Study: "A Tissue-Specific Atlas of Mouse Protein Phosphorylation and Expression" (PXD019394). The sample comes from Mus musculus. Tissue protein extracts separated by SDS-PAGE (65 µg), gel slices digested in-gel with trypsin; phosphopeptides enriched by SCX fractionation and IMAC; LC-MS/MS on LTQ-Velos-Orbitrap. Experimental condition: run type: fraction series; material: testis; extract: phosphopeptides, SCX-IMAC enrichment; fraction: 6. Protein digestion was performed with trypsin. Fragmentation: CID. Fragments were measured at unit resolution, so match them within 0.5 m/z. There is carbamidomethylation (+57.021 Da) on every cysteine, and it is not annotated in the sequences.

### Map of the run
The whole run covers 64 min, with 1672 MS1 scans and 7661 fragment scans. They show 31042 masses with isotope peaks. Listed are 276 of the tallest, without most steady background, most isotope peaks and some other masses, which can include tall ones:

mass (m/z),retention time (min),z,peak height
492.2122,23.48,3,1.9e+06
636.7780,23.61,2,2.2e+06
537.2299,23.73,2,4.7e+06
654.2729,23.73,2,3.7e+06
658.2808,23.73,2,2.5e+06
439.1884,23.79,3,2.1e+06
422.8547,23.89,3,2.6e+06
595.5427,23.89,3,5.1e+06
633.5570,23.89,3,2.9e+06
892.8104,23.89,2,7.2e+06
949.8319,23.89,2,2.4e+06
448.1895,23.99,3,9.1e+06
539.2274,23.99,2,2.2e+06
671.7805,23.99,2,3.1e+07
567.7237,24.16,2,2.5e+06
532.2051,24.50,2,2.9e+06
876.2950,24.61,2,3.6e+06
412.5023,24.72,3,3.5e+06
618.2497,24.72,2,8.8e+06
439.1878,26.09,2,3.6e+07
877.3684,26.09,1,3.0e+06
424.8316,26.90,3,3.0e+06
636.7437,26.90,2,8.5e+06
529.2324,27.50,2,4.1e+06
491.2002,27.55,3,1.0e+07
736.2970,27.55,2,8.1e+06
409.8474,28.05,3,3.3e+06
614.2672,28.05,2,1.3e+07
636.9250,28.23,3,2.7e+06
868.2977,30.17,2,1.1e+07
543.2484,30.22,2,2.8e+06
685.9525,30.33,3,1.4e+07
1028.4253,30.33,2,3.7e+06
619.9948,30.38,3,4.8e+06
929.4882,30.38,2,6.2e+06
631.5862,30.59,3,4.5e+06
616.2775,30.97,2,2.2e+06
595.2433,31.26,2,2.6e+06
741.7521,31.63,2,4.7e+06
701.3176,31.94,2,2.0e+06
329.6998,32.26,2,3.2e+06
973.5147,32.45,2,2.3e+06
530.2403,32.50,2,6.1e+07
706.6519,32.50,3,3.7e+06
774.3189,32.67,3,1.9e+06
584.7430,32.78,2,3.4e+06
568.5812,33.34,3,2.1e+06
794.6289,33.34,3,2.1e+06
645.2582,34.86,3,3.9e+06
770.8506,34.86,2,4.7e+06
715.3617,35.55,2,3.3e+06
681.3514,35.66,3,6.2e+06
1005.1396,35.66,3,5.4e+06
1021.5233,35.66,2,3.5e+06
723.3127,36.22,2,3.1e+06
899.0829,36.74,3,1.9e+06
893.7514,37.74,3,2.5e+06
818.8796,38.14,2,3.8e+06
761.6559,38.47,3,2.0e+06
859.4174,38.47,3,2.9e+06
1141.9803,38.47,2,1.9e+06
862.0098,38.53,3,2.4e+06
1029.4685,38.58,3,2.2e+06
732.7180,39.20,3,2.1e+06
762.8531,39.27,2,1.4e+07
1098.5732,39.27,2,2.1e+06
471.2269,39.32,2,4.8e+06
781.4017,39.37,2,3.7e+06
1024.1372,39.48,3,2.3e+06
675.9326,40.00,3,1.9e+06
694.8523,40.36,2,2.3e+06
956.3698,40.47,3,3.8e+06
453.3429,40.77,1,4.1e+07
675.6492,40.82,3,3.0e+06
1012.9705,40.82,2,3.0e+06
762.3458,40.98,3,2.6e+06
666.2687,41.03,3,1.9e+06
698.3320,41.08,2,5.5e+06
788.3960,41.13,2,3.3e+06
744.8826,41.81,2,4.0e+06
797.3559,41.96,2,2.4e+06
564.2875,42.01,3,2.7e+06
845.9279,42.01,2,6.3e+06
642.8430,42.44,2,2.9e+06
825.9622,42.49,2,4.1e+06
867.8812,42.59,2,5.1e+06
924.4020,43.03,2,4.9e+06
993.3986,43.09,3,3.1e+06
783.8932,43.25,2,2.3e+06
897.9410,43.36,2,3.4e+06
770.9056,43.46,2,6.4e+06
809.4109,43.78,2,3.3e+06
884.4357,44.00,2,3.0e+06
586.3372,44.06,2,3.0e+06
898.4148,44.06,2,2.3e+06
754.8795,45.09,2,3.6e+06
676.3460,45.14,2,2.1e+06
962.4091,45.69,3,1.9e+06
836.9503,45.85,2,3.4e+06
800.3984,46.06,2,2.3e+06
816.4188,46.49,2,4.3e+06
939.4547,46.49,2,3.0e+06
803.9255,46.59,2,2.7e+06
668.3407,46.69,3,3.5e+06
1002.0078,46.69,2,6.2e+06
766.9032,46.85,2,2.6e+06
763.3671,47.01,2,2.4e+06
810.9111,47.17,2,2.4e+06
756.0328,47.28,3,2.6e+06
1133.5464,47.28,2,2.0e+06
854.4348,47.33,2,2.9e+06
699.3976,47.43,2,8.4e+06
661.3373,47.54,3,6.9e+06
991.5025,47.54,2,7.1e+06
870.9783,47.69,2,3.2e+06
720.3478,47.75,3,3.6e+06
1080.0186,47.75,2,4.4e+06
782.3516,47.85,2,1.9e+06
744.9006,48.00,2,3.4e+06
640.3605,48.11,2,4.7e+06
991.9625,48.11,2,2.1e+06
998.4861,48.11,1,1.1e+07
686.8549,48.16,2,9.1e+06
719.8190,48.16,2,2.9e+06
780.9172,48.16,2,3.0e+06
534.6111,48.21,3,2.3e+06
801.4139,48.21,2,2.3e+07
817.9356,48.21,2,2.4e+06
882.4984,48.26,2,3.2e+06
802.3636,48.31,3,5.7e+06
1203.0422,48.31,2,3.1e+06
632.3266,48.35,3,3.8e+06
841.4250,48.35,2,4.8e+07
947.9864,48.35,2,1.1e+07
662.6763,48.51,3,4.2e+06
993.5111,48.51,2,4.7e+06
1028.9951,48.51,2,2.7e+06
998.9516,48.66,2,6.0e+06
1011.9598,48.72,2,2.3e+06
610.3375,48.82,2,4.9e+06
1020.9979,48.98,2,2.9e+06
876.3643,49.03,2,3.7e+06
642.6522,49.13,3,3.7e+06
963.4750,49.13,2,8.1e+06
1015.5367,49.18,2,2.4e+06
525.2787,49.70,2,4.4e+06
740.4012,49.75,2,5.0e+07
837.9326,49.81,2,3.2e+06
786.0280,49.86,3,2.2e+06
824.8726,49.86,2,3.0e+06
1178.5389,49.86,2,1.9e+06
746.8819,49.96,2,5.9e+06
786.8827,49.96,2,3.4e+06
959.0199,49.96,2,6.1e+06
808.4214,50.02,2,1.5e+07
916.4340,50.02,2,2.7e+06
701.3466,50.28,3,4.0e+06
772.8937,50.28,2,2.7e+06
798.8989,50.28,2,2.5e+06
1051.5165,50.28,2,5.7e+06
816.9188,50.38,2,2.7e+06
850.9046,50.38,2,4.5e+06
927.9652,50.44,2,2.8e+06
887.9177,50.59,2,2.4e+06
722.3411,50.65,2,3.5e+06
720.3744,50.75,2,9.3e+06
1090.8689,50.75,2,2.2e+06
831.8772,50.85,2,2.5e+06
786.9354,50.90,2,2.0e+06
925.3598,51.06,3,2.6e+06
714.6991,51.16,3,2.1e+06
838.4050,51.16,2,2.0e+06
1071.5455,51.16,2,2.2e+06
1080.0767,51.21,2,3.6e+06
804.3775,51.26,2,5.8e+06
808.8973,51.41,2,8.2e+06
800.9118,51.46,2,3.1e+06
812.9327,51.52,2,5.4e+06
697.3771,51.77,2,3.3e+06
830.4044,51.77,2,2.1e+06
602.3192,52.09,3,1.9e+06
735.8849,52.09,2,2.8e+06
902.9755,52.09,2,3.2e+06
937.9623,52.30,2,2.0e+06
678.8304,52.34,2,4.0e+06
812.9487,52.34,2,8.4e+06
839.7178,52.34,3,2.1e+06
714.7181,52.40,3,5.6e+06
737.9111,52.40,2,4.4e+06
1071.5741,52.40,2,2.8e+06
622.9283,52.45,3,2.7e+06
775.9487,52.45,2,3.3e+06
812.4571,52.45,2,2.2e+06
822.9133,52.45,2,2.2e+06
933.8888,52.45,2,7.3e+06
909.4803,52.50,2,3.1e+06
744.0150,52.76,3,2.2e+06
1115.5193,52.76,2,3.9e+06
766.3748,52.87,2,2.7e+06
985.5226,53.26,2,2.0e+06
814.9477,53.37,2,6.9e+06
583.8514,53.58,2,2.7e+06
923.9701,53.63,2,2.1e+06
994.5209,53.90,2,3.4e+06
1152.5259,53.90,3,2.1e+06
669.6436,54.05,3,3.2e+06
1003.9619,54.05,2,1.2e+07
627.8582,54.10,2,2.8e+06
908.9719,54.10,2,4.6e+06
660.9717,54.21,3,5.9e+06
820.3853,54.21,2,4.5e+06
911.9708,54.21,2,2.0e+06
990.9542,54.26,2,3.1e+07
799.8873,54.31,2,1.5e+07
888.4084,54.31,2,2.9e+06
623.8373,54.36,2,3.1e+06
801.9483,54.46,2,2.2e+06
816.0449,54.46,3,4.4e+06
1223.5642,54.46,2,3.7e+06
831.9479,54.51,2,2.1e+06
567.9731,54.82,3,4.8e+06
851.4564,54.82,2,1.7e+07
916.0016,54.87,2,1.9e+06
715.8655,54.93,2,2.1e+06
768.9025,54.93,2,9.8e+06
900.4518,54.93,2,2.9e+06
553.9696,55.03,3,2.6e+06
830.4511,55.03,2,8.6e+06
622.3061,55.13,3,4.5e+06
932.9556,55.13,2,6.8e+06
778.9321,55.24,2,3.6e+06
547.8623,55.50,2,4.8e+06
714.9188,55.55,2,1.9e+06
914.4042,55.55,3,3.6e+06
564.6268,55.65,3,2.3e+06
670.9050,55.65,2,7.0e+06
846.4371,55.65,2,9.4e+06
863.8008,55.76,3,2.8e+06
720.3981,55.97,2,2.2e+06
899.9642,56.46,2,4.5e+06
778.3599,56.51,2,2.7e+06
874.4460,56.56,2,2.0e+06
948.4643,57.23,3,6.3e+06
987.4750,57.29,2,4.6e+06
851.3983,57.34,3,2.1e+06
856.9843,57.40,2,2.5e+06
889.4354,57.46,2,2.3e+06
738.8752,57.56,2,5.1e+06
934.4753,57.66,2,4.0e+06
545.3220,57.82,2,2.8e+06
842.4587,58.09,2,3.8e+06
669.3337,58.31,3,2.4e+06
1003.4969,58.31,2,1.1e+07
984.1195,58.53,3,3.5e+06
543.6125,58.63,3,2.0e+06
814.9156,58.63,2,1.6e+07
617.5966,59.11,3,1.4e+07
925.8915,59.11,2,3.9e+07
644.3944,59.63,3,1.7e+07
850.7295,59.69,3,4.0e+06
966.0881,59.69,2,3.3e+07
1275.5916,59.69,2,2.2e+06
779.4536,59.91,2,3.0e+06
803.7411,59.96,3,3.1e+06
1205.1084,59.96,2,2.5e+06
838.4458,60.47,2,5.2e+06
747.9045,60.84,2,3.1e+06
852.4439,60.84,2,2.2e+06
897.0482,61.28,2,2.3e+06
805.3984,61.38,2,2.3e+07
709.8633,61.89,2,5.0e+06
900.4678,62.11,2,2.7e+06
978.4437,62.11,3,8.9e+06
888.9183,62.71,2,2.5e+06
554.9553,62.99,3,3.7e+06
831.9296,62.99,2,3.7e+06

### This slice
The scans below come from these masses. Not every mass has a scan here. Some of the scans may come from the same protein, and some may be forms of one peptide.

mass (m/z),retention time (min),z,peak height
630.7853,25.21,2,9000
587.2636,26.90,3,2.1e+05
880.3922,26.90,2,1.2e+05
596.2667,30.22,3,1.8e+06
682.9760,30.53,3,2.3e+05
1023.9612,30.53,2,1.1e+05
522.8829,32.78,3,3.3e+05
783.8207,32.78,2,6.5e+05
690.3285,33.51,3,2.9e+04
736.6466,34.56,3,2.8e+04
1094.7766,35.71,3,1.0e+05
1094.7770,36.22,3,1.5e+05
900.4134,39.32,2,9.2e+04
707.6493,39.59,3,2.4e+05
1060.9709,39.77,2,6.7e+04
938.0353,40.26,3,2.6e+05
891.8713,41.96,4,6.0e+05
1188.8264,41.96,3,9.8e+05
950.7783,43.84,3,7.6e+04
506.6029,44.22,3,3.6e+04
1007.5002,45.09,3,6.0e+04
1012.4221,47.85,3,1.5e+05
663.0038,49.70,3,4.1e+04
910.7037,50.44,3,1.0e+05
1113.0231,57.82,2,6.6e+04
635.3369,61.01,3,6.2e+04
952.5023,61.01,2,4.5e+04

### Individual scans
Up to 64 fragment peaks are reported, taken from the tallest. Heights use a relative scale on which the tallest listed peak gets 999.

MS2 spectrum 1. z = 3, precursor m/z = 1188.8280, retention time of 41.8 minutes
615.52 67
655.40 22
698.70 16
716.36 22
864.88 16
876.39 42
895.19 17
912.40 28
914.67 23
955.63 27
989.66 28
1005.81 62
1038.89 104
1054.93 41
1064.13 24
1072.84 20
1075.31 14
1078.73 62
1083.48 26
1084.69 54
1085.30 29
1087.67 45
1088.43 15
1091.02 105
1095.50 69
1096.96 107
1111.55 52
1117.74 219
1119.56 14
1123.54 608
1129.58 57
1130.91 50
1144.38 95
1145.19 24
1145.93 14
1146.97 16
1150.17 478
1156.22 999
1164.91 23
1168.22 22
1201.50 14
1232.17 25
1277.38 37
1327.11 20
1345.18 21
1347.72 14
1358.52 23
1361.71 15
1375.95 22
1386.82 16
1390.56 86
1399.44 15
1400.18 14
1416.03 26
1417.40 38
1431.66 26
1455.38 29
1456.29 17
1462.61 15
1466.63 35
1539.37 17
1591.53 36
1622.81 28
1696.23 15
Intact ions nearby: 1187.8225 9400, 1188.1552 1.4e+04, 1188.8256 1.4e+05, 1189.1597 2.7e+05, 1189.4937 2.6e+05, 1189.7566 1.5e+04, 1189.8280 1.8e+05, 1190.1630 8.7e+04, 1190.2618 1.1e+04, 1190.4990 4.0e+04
Possible peptides:
1. RQGLAETSS(+79.97)PVAIS(+79.97)LRS(+79.97)DGS(+79.97)ENLCTPQQSR, more likely than not, 80%
2. RQGLAETS(+79.97)SPVAIS(+79.97)LRS(+79.97)DGS(+79.97)ENLCTPQQSR, less likely, 10%
3. RQGLAET(+79.97)SSPVAIS(+79.97)LRS(+79.97)DGS(+79.97)ENLCTPQQSR, less likely, 5%
Peak identities under the best match:
y6	716.36
y7	876.39
y18^2	1144.38
b6	655.40
b13	1390.56
b18^2	1054.93
b19^2	1083.48
b23^2	1345.18
y12-H3PO4	1358.52
y16-H3PO4^2	955.63
y17-H3PO4^2	1038.89
y18-H3PO4^2	1095.50
y28-H3PO4^2	1591.53
b9-H3PO4	912.40
b18-H3PO4^2	1005.81
b20-H3PO4^2	1117.74
b24-H3PO4^2	1375.95
b24-H2O^2	1416.03
b25-H2O^2	1466.63
prec-H3PO4^3	1156.22

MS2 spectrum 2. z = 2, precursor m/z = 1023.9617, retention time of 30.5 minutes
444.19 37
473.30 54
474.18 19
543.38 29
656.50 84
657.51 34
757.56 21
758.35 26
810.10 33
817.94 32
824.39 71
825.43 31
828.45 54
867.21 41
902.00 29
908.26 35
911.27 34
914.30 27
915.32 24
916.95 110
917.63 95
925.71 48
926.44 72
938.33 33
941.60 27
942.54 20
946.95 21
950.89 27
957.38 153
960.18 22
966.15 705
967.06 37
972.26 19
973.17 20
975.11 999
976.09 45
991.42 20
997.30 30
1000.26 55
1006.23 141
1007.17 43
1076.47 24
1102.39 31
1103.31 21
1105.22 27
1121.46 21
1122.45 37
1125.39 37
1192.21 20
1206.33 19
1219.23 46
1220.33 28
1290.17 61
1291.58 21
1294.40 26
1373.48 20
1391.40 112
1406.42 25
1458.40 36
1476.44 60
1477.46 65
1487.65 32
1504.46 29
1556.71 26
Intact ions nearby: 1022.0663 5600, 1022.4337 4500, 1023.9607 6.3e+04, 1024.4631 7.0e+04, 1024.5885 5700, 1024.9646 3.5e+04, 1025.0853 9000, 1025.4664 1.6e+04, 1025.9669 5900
Possible peptides:
1. VTDKVLTANS(+79.97)NPSS(+79.97)PSAAK, more likely than not, 80%
2. VTDKVLTANS(+79.97)NPS(+79.97)SPSAAK, less likely, 15%
Peak identities under the best match:
y5	473.30
y8	824.39
y9	938.33
y10	1105.22
y13	1391.40
y14	1504.46
b4	444.19
b5	543.38
b6	656.50
b7	757.56
b8	828.45
y11-H3PO4	1121.46
y13-H2O	1373.48
b11-H3PO4	1125.39
b14-H3PO4	1476.44
b14-H2O	1556.71
b18-H3PO4^2	902.00
prec-H3PO4^2	975.11
y5 M+1	474.18
b6 M+1	657.51
y8 M+1	825.43
b14-H3PO4 M+1	1477.46

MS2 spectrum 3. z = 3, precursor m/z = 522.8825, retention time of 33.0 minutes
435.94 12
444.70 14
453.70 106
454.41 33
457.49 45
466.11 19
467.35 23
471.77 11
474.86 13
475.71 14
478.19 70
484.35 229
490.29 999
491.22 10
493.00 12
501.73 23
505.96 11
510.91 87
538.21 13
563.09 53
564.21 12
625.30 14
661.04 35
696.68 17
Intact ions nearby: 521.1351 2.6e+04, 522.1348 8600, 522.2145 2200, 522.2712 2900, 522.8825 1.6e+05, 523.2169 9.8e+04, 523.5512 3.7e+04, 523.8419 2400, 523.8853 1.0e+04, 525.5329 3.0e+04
Possible peptides:
1. RGS(+79.97)LS(+79.97)PPSSAYER, highly likely, 85%
Peak identities:
y3	467.35
y8^2	453.70
b5	661.04
b5-H3PO4	563.09
b10-H3PO4^2	501.73
prec-H3PO4^3	490.29
b5-H3PO4 M+1	564.21

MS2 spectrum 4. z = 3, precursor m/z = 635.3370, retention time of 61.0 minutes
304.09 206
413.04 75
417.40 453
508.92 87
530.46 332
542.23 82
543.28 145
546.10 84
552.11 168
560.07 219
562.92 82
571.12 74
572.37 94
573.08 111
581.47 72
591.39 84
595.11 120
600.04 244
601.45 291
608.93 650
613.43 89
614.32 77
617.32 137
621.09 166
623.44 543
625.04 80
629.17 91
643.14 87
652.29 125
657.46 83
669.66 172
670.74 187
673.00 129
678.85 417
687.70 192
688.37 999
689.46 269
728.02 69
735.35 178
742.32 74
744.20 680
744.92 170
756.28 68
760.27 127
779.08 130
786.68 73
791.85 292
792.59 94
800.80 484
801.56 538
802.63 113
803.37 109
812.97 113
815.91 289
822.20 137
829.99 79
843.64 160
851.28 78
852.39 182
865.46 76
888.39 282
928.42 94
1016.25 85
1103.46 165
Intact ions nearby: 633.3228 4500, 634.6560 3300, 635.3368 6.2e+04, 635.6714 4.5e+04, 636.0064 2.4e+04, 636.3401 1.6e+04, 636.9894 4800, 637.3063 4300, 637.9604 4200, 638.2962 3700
Possible peptides:
1. SLTEESLQSQISALLER, almost certain, 99%
Peak identities:
y2	304.09
y3	417.40
y4	530.46
y5	601.45
y6	688.37
y7	801.56
y9^2	508.92
y10^2	573.08
y12^2	673.00
y15^2	852.39
b7	760.27
b8	888.39
b10	1103.46
b11^2	608.93
b12^2	652.29
b14^2	744.20
b15^2	800.80
b16^2	865.46
b5-H2O	542.23
b7-H2O	742.32
b11-H2O^2	600.04
b13-H2O^2	678.85
y6 M+1	689.46
y7 M+1	802.63

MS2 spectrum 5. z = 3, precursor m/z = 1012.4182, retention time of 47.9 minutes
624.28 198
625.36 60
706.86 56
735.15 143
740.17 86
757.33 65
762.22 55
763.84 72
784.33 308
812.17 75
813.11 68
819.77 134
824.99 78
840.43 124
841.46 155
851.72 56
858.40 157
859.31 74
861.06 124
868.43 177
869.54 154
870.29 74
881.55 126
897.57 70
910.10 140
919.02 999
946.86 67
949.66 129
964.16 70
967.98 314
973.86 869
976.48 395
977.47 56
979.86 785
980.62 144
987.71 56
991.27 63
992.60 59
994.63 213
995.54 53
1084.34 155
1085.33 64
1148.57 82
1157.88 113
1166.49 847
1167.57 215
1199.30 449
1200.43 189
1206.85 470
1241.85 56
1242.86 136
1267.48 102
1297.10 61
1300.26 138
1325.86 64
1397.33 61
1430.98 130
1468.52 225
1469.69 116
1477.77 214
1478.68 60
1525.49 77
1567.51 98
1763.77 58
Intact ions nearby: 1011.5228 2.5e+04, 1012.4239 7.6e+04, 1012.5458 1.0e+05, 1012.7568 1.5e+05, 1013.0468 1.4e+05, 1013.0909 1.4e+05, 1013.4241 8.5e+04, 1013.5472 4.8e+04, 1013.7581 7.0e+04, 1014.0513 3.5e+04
Possible peptides:
1. LHCAAAPEYADPTAGPLGS(+79.97)TSCCS(+79.97)LLR, less likely, 30%
2. LHCAAAPEYADPTAGPLGSTS(+79.97)CCS(+79.97)LLR, less likely, 25%
3. LHCAAAPEYADPTAGPLGS(+79.97)TS(+79.97)CCSLLR, less likely, 15%
4. LHCAAAPEYADPTAGPLGST(+79.97)SCCS(+79.97)LLR, less likely, 15%
Peak identities under the best match:
y10	1300.26
y13	1567.51
y13^2	784.33
y14^2	819.77
y16^2	919.02
y17^2	976.48
y20^2	1157.88
y21^2	1206.85
y22^2	1241.85
b6	624.28
b10	1084.34
b11	1199.30
b13	1397.33
b14	1468.52
b15	1525.49
b17^2	868.43
b26^2	1430.98
y12-H3PO4^2	706.86
b25-H3PO4^2	1325.86
b14^2 or y13-H3PO4^2	735.15
y16-H2O^2 or y16-NH3^2	910.10
prec-H3PO4^3	979.86
b6 M+1	625.36
b10 M+1	1085.33
b11 M+1	1200.43
b14 M+1	1469.69

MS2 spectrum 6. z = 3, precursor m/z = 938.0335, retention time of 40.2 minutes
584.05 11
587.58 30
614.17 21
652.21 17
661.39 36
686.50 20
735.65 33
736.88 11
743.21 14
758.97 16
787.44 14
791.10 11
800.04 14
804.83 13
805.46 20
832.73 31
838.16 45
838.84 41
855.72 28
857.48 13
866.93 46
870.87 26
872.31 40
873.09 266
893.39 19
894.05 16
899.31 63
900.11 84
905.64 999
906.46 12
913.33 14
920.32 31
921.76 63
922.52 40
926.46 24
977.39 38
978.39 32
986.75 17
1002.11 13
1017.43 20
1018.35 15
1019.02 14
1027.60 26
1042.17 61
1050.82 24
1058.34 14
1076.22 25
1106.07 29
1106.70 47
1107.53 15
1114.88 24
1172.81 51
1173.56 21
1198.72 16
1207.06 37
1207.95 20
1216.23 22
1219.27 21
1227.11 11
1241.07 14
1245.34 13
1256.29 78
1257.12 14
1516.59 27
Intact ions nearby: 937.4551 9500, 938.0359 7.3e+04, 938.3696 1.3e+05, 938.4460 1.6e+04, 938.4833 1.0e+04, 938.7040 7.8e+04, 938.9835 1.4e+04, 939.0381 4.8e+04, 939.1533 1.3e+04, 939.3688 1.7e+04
Possible peptides:
1. SDVS(+79.97)DQEEDEES(+79.97)ERCPVSINLSK, more likely than not, 70%
2. S(+79.97)DVSDQEEDEES(+79.97)ERCPVSINLSK, less likely, 25%
Peak identities under the best match:
y6	661.39
y9	1017.43
y10	1173.56
y18^2	1114.88
y12-H3PO4^2	686.50
y15-H3PO4^2	873.09
y20-H3PO4^2	1207.06
b6-H3PO4	614.17
b8-H3PO4	872.31
b11-H3PO4	1245.34
b17-H3PO4^2	1027.60
prec-H3PO4^3	905.64
y9 M+1	1018.35

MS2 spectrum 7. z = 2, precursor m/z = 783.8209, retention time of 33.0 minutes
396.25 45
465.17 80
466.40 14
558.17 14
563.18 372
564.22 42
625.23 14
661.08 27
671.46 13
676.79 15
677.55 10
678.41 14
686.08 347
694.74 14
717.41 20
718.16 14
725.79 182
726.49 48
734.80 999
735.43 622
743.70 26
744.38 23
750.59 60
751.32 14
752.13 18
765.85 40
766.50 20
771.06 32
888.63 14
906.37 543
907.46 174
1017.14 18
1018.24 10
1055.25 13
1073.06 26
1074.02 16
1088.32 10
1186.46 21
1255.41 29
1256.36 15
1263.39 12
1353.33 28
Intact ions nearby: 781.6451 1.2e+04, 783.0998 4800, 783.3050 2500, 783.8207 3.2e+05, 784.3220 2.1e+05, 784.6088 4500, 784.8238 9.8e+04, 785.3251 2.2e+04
Possible peptides:
1. RGS(+79.97)LS(+79.97)PPSSAYER, almost certain, 99%
Peak identities:
y5	625.23
y8	906.37
y10	1186.46
y11	1353.33
b5	661.08
b11	1263.39
y11-H3PO4	1255.41
b4-H3PO4	396.25
b5-H3PO4	563.18
prec-H3PO4^2	734.80
b5-H3PO4 M+1	564.22
y8 M+1	907.46
y11-H3PO4 M+1	1256.36

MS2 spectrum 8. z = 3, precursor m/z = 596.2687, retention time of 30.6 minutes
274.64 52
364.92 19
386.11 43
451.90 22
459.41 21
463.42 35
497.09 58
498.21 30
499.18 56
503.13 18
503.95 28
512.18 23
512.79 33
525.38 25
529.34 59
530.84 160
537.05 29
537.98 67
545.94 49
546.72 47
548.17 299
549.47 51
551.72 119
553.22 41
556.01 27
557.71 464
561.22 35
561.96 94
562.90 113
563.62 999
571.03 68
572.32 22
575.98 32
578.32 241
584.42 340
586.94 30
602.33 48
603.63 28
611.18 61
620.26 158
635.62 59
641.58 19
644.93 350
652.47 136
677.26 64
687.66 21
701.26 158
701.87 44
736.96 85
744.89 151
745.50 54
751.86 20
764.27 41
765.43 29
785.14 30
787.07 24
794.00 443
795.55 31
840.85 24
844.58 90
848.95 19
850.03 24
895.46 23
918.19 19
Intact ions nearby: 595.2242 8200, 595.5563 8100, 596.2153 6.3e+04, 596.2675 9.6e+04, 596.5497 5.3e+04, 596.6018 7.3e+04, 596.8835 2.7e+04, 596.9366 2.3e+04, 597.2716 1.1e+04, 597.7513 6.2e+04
Possible peptides:
1. VTNAIS(+79.97)PESS(+79.97)PGVGRR, more likely than not, 65%
2. VTNAIS(+79.97)PES(+79.97)SPGVGRR, less likely, 35%
Peak identities under the best match:
y8	895.46
y10^2	561.22
y11^2	644.93
y12^2	701.26
y13^2	736.96
y14^2	794.00
y15^2	844.58
b4	386.11
b5	499.18
y12-H3PO4^2	652.47
y14-H3PO4^2	744.89
y15-H3PO4^2	795.55
y15-H3PO4^3	530.84
prec-H3PO4^3	563.62

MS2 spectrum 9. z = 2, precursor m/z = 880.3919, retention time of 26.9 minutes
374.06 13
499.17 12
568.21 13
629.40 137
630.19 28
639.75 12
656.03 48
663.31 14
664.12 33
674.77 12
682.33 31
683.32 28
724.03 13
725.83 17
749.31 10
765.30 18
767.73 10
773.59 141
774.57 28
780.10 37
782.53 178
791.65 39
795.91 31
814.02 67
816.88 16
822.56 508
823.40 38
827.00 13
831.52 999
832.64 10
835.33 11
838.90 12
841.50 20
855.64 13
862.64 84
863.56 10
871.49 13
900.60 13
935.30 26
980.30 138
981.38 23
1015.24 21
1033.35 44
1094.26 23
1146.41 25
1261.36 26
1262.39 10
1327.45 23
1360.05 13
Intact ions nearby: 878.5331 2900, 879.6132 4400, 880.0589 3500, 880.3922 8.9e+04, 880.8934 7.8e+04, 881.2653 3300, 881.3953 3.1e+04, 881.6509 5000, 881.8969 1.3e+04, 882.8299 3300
Possible peptides:
1. VLTANS(+79.97)NPSS(+79.97)PSAAKR, more likely than not, 75%
2. VLTANSNPS(+79.97)S(+79.97)PSAAKR, less likely, 15%
Peak identities under the best match:
y6	629.40
y9	980.30
y10	1094.26
y11	1261.36
b7	780.10
b6-H3PO4	568.21
b7-H3PO4	682.33
b10-H3PO4	1033.35
prec-H3PO4^2	831.52
y9 M+1	981.38
y11 M+1	1262.39

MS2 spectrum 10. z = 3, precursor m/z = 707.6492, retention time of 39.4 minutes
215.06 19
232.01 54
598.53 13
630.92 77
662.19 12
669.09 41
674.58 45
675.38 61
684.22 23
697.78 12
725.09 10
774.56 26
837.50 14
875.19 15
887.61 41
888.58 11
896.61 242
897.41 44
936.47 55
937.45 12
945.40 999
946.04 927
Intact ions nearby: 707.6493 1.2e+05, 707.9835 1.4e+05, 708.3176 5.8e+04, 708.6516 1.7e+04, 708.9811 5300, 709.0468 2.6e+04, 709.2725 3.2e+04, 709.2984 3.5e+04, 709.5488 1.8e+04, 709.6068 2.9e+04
Possible peptides:
1. ACPDLQLS(+79.97)ATSISS(+79.97)GPTKK, less likely, 15%
2. ACPDLQLSATS(+79.97)ISS(+79.97)GPTKK, less likely, 10%
3. ACPDLQLS(+79.97)ATSIS(+79.97)SGPTKK, less likely, 10%
4. ACPDLQLS(+79.97)ATSISSGPT(+79.97)KK, less likely, 10%
Peak identities under the best match:
y17^2	945.40
y17^3	630.92
y18^3	684.22
b2	232.01
b12^2	669.09
y17-H3PO4^2	896.61
y17-H2O^2	936.47

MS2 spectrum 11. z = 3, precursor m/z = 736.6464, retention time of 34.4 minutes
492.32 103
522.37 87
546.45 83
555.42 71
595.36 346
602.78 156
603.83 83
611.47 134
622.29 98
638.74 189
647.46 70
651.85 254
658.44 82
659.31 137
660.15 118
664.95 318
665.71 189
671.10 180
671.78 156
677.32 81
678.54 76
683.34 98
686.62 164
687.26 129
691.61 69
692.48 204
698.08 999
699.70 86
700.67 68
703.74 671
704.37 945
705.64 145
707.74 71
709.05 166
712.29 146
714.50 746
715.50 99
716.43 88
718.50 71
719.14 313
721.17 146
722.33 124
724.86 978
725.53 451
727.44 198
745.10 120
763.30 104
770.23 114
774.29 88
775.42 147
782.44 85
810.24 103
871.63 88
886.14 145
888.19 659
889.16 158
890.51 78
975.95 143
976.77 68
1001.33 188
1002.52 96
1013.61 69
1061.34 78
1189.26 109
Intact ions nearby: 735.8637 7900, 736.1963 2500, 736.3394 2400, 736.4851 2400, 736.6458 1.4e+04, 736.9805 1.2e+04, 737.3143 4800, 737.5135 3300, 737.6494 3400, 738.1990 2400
Possible peptides:
1. EKTGS(+79.97)PTPSNQLNDS(+79.97)PTFK, more likely than not, 80%
2. EKTGSPT(+79.97)PSNQLNDS(+79.97)PTFK, less likely, 5%
3. EKT(+79.97)GSPTPSNQLNDS(+79.97)PTFK, less likely, 5%
Peak identities under the best match:
y4	492.32
y5	659.31
y6	774.29
y7	888.19
y8	1001.33
y10^2	622.29
y12^2	714.50
y17^2	975.95
b14^2	775.42
b7-H3PO4	683.34
b7-H2O	763.30
b10-H2O	1061.34
b11-H3PO4^2	555.42
b11-H2O^2	595.36
prec-H3PO4^3	704.37
y7 M+1	889.16
y8 M+1	1002.52

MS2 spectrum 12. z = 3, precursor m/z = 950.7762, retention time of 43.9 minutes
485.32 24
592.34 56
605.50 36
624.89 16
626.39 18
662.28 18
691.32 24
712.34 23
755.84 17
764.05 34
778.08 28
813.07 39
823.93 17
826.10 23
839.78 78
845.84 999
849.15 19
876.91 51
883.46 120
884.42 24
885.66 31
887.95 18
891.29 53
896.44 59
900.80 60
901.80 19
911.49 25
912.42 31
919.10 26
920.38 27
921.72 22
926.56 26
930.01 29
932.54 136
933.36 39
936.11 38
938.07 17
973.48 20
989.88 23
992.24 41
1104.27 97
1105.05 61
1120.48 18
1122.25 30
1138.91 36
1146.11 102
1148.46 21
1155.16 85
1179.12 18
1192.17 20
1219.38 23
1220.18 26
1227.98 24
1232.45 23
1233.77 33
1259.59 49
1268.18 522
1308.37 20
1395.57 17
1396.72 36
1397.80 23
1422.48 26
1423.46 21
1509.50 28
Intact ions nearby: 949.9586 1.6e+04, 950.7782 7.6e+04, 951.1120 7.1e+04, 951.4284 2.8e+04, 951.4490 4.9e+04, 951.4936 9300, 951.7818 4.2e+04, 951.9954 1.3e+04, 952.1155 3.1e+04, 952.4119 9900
Possible peptides:
1. DSLPETPTSGIGGSLDNPPS(+79.97)PEHPLQK, highly likely, 90%
Peak identities:
y4	485.32
y16^2	876.91
y21^2	1104.27
y22^2	1155.16
y24^2	1268.18
y24^3	845.84
y25^3	883.46
y22-H2O^2	1146.11

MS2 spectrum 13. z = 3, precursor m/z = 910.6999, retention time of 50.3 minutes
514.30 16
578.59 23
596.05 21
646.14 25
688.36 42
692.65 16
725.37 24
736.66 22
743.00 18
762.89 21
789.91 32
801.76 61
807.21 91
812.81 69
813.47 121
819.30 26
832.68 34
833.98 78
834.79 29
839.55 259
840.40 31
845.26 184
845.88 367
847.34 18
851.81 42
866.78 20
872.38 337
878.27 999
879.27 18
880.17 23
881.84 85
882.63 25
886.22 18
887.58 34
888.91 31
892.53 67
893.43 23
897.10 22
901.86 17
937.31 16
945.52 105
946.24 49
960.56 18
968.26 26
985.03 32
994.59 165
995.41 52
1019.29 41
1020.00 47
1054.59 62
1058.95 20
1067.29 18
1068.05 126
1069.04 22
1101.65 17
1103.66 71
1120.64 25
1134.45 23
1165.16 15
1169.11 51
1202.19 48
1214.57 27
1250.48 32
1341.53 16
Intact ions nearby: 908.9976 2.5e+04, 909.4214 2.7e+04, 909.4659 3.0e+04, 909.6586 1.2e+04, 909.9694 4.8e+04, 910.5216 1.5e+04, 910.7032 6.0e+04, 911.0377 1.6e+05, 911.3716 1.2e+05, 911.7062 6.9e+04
Possible peptides:
1. TEYMAFPKPFES(+79.97)S(+79.97)S(+79.97)SLGAEKQR, about even, 45%
2. TEYMAFPKPFES(+79.97)S(+79.97)SS(+79.97)LGAEKQR, less likely, 20%
3. TEYMAFPKPFES(+79.97)SS(+79.97)S(+79.97)LGAEKQR, less likely, 20%
4. TEYMAFPKPFESS(+79.97)S(+79.97)S(+79.97)LGAEKQR, less likely, 10%
Peak identities under the best match:
y6	688.36
y14^2	881.84
y16^2	994.59
y17^2	1068.05
y18^2	1103.66
y19^2	1169.11
y20^2	1250.48
b20^2	1214.57
y15-H3PO4^2	897.10
y16-H3PO4^2	945.52
y18-H3PO4^2	1054.59
b6-H2O	725.37
prec-H3PO4^3	878.27

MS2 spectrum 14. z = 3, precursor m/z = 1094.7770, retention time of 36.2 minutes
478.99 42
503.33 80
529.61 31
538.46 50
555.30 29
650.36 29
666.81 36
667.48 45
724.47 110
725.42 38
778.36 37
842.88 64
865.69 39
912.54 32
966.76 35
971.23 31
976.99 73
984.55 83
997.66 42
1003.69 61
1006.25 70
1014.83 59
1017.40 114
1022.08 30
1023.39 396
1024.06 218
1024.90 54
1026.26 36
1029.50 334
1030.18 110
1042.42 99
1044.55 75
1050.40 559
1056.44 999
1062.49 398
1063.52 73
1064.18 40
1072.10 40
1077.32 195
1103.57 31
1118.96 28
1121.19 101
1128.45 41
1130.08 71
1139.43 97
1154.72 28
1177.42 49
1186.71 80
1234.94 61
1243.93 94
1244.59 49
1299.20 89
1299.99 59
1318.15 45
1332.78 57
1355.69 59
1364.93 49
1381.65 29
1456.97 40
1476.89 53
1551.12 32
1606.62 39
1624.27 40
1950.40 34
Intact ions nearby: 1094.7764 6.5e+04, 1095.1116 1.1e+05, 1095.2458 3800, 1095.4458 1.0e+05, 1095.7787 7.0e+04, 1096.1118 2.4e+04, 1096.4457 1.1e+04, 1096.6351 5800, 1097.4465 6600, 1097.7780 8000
Possible peptides:
1. GTGPGGQLQDLDCS(+79.97)SS(+79.97)DDEGATQNTKPSATK, less likely, 35%
2. GTGPGGQLQDLDCS(+79.97)S(+79.97)SDDEGATQNTKPSATK, less likely, 30%
3. GTGPGGQLQDLDCSS(+79.97)S(+79.97)DDEGATQNTKPSATK, less likely, 20%
Peak identities under the best match:
y13^2	666.81
y14^2	724.47
y20^2	1130.08
y22^2	1243.93
y26^2	1456.97
y29^3	1042.42
b11	1024.06
b12	1139.43
b18	1950.40
b22^2	1154.72
y11-H2O	1128.45
y27-H2O^3	984.55
b11-H2O	1006.25
b18-H2O^2	966.76
y28-NH3^3 or y28-H2O^3	1017.40
y19-H3PO4^2 or y28^3	1023.39
prec-H3PO4^3	1062.49
b11 M+1	1024.90

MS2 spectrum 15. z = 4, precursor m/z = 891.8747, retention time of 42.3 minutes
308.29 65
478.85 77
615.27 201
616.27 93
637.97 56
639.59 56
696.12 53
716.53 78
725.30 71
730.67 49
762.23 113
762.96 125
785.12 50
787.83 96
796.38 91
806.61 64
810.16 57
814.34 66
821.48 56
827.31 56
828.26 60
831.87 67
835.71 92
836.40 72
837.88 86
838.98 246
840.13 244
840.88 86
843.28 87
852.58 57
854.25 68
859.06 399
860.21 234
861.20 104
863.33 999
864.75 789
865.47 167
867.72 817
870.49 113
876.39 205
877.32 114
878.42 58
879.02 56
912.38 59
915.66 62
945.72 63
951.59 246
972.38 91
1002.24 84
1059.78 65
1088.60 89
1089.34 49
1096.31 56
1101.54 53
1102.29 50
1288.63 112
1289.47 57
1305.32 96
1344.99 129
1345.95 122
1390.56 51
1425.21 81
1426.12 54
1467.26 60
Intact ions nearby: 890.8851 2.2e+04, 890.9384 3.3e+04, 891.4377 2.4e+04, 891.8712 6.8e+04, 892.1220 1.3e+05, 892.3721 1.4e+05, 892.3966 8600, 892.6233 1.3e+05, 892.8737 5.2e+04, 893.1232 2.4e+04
Possible peptides:
1. RQGLAETSS(+79.97)PVAIS(+79.97)LRS(+79.97)DGS(+79.97)ENLCTPQQSR, about even, 55%
2. RQGLAETS(+79.97)SPVAIS(+79.97)LRS(+79.97)DGS(+79.97)ENLCTPQQSR, less likely, 5%
3. RQGLAET(+79.97)SSPVAIS(+79.97)LRS(+79.97)DGS(+79.97)ENLCTPQQSR, less likely, 5%
Peak identities under the best match:
y5	615.27
y5^2	308.29
y6	716.53
y7	876.39
y21^3	852.58
b8	843.28
b12^2	639.59
b13	1390.56
b13^2	696.12
b15^2	835.71
b22^2	1288.63
b23^2	1344.99
b24^2	1425.21
y8-NH3	972.38
b9-H3PO4	912.38
b25-H3PO4^3	951.59
b16-H3PO4^2 or b23-H3PO4^3	864.75
prec-H3PO4^4	867.72
y5 M+1	616.27
y7 M+1	877.32

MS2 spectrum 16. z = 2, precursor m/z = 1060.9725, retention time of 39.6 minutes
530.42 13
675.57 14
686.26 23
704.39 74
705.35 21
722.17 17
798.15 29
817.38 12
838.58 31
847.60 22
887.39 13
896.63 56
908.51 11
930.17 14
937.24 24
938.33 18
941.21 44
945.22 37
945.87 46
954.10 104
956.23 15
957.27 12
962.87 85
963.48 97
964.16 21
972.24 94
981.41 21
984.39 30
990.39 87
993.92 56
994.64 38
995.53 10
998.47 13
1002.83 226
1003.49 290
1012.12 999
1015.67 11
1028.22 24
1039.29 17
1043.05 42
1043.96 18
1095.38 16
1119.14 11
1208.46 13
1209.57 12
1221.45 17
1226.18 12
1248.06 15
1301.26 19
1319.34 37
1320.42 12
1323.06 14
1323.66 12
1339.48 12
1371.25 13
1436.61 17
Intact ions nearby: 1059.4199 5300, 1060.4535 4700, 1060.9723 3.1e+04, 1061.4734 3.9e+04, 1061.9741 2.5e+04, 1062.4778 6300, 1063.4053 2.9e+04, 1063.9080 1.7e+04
Possible peptides:
1. ACPDLQLS(+79.97)ATS(+79.97)ISSGPTKK, about even, 40%
2. ACPDLQLSAT(+79.97)S(+79.97)ISSGPTKK, about even, 40%
3. ACPDLQLS(+79.97)AT(+79.97)SISSGPTKK, less likely, 5%
Peak identities under the best match:
y7	704.39
y9	984.39
b7	798.15
y7-H2O	686.26
b9-H3PO4	938.33
b12-H3PO4	1319.34
a8	937.24
prec-H3PO4^2	1012.12
y7 M+1	705.35
b12-H3PO4 M+1	1320.42

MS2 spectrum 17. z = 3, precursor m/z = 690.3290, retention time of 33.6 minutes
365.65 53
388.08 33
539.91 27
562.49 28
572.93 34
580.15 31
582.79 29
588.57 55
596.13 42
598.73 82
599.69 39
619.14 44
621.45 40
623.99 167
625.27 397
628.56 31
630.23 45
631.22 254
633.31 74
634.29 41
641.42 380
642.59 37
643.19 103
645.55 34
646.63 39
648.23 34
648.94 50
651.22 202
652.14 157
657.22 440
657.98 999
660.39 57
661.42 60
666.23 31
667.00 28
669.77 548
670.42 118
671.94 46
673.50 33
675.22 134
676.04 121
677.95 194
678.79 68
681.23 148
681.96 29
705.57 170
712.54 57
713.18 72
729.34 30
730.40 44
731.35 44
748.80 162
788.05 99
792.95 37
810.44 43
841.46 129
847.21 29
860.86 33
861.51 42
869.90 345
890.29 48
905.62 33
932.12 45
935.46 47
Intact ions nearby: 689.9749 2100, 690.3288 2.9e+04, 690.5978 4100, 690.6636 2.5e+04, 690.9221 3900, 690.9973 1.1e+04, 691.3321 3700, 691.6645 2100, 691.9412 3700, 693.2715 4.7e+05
Possible peptides:
1. (+43.01)-GVMGGQSAGPQHTEAETIQK, about even, 40%
Peak identities:
y11^2	641.42
y12^2	669.77
y13^2	705.57
y14^2	748.80
y17^2	869.90
y18^3	623.99
y19^3	657.22
b7	660.39
b7-NH3	643.19
y16^2 or b17^2	841.46

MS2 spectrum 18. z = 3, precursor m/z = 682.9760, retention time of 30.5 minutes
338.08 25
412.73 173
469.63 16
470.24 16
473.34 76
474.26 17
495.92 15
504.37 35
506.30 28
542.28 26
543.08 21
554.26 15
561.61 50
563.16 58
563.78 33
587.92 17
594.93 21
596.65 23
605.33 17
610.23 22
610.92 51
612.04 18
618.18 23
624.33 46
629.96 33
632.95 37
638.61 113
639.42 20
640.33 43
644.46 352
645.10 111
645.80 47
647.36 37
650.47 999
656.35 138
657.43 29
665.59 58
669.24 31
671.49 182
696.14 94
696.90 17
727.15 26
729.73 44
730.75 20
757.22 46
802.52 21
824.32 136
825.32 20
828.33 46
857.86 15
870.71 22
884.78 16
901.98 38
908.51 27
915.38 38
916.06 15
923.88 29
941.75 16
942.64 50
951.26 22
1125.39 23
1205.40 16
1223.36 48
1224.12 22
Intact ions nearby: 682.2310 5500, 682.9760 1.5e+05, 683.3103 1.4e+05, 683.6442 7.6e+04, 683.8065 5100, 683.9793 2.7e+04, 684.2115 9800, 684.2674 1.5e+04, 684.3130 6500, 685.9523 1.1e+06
Possible peptides:
1. VTDKVLTANS(+79.97)NPSS(+79.97)PSAAK, highly likely, 90%
Peak identities:
y5	473.34
y6	640.33
y7	727.15
y8	824.32
y8^2	412.73
y12^2	645.80
y13^2	696.14
y15^2	802.52
y17^2	923.88
b6	656.35
b8	828.33
y6-H3PO4	542.28
y10-H3PO4^2	504.37
y13-H3PO4^2	647.36
b10-H3PO4^2	506.30
b11-H3PO4^2	563.16
b18-H3PO4^2	901.98
prec-H3PO4^3	650.47
y5 M+1	474.26
b6 M+1	657.43
y8 M+1	825.32

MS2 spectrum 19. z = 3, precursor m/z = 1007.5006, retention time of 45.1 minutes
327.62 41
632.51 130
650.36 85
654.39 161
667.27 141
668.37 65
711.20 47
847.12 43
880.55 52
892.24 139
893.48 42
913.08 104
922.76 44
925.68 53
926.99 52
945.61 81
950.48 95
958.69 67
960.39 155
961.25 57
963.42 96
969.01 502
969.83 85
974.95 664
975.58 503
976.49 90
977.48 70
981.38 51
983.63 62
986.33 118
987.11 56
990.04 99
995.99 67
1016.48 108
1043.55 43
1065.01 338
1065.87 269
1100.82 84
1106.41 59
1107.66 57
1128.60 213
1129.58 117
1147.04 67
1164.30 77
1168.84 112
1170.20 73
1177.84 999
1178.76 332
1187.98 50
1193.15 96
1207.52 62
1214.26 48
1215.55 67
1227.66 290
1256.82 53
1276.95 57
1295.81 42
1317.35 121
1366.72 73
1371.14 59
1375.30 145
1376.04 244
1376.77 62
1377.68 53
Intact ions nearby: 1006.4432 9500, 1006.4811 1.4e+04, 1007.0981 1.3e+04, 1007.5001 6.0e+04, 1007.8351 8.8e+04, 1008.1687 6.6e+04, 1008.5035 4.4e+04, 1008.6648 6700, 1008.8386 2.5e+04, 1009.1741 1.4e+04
Possible peptides:
1. WPQGVVPQPPPSTPATTEITTT(+79.97)PERPR, about even, 45%
2. WPQGVVPQPPPSTPATT(+79.97)EITTTPERPR, less likely, 10%
3. WPQGVVPQPPPSTPATTEIT(+79.97)TTPERPR, less likely, 10%
4. WPQGVVPQPPPSTPATTEITT(+79.97)TPERPR, less likely, 10%
Peak identities under the best match:
y5	654.39
y5^2	327.62
y18^2	1016.48
y19^2	1065.01
y21^2	1177.84
y26^3	945.61
b6	667.27
b8	892.24
b25^2	1375.30
y21-H3PO4^2	1128.60
b6-NH3	650.36
b18-H2O^2	926.99
b19-H2O^2	983.63
y25^3 or y26-H3PO4^3	913.08
prec-H3PO4^3	974.95
b6 M+1	668.37

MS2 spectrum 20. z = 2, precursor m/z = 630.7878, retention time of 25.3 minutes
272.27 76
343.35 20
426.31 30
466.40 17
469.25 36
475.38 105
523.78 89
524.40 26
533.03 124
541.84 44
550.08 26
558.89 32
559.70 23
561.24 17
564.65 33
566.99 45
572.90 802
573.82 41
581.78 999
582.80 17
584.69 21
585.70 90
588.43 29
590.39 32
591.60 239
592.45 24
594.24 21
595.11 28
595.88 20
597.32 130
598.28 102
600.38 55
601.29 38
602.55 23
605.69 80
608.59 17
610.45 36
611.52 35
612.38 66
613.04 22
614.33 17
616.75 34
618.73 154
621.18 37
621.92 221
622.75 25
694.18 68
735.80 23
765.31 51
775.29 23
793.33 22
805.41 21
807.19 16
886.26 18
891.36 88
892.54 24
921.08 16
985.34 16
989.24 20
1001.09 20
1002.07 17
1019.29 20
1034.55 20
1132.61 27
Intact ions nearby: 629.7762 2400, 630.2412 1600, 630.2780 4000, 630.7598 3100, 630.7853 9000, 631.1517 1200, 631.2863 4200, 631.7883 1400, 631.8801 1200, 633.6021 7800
Possible peptides:
1. KISS(+79.97)APSS(+79.97)PVK, about even, 55%
2. KIS(+79.97)SAPSS(+79.97)PVK, less likely, 30%
3. KISS(+79.97)APS(+79.97)SPVK, less likely, 10%
4. KIS(+79.97)SAPS(+79.97)SPVK, less likely, 5%
Peak identities under the best match:
y5	597.32
y6	694.18
y7	765.31
y9	1019.29
y10-H3PO4	1034.55
b5-H3PO4	469.25
b5-NH3	550.08
prec-H3PO4^2	581.78
prec-H2O^2	621.92

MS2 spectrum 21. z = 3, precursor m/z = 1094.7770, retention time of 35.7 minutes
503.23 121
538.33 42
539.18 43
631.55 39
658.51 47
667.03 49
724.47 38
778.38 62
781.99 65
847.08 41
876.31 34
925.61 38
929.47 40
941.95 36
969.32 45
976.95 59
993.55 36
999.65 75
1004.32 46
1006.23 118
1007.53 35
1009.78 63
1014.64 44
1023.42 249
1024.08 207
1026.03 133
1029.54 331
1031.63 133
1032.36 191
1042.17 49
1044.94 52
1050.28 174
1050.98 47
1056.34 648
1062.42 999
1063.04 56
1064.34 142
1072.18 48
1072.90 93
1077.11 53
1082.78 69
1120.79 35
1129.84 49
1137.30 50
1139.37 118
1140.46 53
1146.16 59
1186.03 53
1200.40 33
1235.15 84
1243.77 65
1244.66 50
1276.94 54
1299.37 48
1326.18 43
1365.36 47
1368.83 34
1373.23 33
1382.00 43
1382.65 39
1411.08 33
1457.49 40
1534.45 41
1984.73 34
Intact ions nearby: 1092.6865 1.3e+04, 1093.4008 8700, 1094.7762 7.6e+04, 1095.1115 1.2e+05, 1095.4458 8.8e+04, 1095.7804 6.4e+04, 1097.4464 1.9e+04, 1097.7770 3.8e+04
Possible peptides:
1. GTGPGGQLQDLDCS(+79.97)SS(+79.97)DDEGATQNTKPSATK, less likely, 35%
2. GTGPGGQLQDLDCS(+79.97)S(+79.97)SDDEGATQNTKPSATK, less likely, 35%
3. GTGPGGQLQDLDCSS(+79.97)S(+79.97)DDEGATQNTKPSATK, less likely, 20%
Peak identities under the best match:
y5	503.23
y19^2	1072.90
y20^2	1129.84
y22^2	1243.77
b11	1024.08
b12	1139.37
b13	1299.37
b25^2	1326.18
y19-H3PO4^2	1023.42
y21-H3PO4^2	1137.30
b11-H2O	1006.23
b19-H2O^2 or b19-NH3^2	1031.63
y22-H2O^2 or y22-NH3^2	1235.15
prec-H3PO4^3	1062.42
b12 M+1	1140.46

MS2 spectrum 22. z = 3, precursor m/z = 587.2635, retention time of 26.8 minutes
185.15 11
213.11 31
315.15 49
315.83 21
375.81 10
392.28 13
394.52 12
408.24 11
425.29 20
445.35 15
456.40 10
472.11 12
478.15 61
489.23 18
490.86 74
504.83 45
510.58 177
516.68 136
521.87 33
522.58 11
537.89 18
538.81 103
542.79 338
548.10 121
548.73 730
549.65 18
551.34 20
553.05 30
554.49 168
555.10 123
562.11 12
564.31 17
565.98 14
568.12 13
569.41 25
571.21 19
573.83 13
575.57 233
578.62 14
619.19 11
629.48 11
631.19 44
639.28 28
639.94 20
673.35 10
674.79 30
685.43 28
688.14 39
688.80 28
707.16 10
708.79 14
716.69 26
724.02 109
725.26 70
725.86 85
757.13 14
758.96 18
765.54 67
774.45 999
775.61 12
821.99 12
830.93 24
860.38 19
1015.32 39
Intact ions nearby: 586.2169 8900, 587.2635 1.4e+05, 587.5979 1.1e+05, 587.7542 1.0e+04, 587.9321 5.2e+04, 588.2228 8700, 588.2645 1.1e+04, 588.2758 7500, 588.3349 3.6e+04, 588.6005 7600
Possible peptides:
1. VLTANS(+79.97)NPSS(+79.97)PSAAKR, about even, 45%
2. VLTANS(+79.97)NPS(+79.97)SPSAAKR, less likely, 30%
3. VLTANSNPS(+79.97)S(+79.97)PSAAKR, less likely, 20%
Peak identities under the best match:
y6^2	315.15
y9^2	490.86
y10^2	548.10
y11^2	631.19
y12^2	688.14
y13^2	724.02
y14^2	774.45
y14^3	516.68
y15^2	830.93
y15^3	554.49
b2	213.11
y10-H2O^2	538.81
y12-H3PO4^2	639.28
y13-H3PO4^2	674.79
y14-H2O^3	510.58
prec-H3PO4^3	555.10

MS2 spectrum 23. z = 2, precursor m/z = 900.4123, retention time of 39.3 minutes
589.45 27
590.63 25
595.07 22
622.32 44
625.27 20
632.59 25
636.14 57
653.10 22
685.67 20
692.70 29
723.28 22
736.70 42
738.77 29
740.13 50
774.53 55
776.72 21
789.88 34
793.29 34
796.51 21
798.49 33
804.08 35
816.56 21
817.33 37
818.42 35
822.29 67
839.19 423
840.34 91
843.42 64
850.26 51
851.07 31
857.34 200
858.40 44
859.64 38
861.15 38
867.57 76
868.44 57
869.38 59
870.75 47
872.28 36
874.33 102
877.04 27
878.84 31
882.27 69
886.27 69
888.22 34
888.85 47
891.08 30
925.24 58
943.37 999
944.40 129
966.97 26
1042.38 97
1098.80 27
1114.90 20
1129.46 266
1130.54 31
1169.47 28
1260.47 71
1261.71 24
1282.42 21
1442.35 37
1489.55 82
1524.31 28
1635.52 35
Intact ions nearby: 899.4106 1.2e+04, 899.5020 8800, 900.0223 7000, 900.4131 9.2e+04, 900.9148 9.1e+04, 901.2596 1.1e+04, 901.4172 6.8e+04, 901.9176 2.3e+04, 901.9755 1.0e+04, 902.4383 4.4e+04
Possible peptides:
1. YM(+15.99)TQMSVPEQAELEK, highly likely, 95%
Peak identities:
y8	943.37
y9	1042.38
y10	1129.46
y11	1260.47
y13	1489.55
b7	857.34
b11	1282.42
b5-H2O	653.10
b6-H2O	740.13
b7-H2O	839.19
b14-H2O	1635.52
b7-H2O M+1	840.34
b7 M+1	858.40
y8 M+1	944.40
y10 M+1	1130.54

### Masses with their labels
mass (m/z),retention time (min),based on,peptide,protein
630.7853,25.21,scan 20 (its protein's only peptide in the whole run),KISS(+79.97)APSS(+79.97)PVK (site uncertain),E2f8 (rests on one peptide)
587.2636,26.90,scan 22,VLTANS(+79.97)NPSS(+79.97)PSAAKR (site uncertain),Mrgbp
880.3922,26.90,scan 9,VLTANS(+79.97)NPSS(+79.97)PSAAKR (site uncertain),Mrgbp
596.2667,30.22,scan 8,VTNAIS(+79.97)PESS(+79.97)PGVGRR (site uncertain),Pcm1
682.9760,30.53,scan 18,VTDKVLTANS(+79.97)NPSS(+79.97)PSAAK,Mrgbp
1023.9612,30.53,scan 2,VTDKVLTANS(+79.97)NPSS(+79.97)PSAAK (site uncertain),Mrgbp
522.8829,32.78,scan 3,RGS(+79.97)LS(+79.97)PPSSAYER,Setd2
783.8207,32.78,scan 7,RGS(+79.97)LS(+79.97)PPSSAYER,Setd2
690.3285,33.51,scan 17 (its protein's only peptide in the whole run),(+43.01)-GVMGGQSAGPQHTEAETIQK (only a guess),"Uso1, if the peptide is right (rests on one peptide)"
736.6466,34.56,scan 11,EKTGS(+79.97)PTPSNQLNDS(+79.97)PTFK (site uncertain),Setd2
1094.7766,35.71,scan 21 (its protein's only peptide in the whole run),GTGPGGQLQDLDCS(+79.97)SS(+79.97)DDEGATQNTKPSATK (site uncertain),Srpra (rests on one peptide)
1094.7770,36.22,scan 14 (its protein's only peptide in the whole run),GTGPGGQLQDLDCS(+79.97)SS(+79.97)DDEGATQNTKPSATK (site uncertain),Srpra (rests on one peptide)
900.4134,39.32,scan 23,YM(+15.99)TQMSVPEQAELEK,Pcm1
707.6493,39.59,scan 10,ACPDLQLS(+79.97)ATSISS(+79.97)GPTKK (only a guess),"Pcm1, if the peptide is right"
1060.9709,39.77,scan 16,ACPDLQLS(+79.97)ATS(+79.97)ISSGPTKK (site uncertain),Pcm1
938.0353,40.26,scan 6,SDVS(+79.97)DQEEDEES(+79.97)ERCPVSINLSK (site uncertain),Pcm1
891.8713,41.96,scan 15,RQGLAETSS(+79.97)PVAIS(+79.97)LRS(+79.97)DGS(+79.97)ENLCTPQQSR (uncertain),"Pcm1, if the peptide is right"
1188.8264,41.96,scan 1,RQGLAETSS(+79.97)PVAIS(+79.97)LRS(+79.97)DGS(+79.97)ENLCTPQQSR (site uncertain),Pcm1
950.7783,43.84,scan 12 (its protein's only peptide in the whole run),DSLPETPTSGIGGSLDNPPS(+79.97)PEHPLQK,Exoc3l2 (rests on one peptide)
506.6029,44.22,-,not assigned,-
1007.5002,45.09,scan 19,WPQGVVPQPPPSTPATTEITTT(+79.97)PERPR (only a guess),"Cad, if the peptide is right"
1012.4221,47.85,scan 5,LHCAAAPEYADPTAGPLGS(+79.97)TSCCS(+79.97)LLR (site uncertain),Pask
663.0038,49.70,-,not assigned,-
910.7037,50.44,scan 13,TEYMAFPKPFES(+79.97)S(+79.97)S(+79.97)SLGAEKQR (site uncertain),Pcm1
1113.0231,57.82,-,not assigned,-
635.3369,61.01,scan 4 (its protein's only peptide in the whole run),SLTEESLQSQISALLER,Clec12b (rests on one peptide)
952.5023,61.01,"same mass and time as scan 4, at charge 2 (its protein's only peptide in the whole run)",SLTEESLQSQISALLER,Clec12b (rests on one peptide)

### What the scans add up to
- Scans 1, 6, 8, 13, 16 and 23: 6 peptides of Pericentriolar material 1 protein (Pcm1, Q9R0L6). These scans cover residues 60-75, 88-102, 767-785, 851-880, 1171-1192 and 1766-1788 of its 2025 residues. Scans 10 and 15 may belong here too.
- Scans 2, 9, 18 and 22: 2 peptides of MRG/MORF4L-binding protein (Mrgbp, Q9DAT2). These scans cover residues 182-201 of its 204 residues.
- Scans 3, 7 and 11: 2 peptides of Histone-lysine N-methyltransferase SETD2 (Setd2, E9Q5F9). These scans cover residues 610-628 and 2051-2063 of its 2537 residues.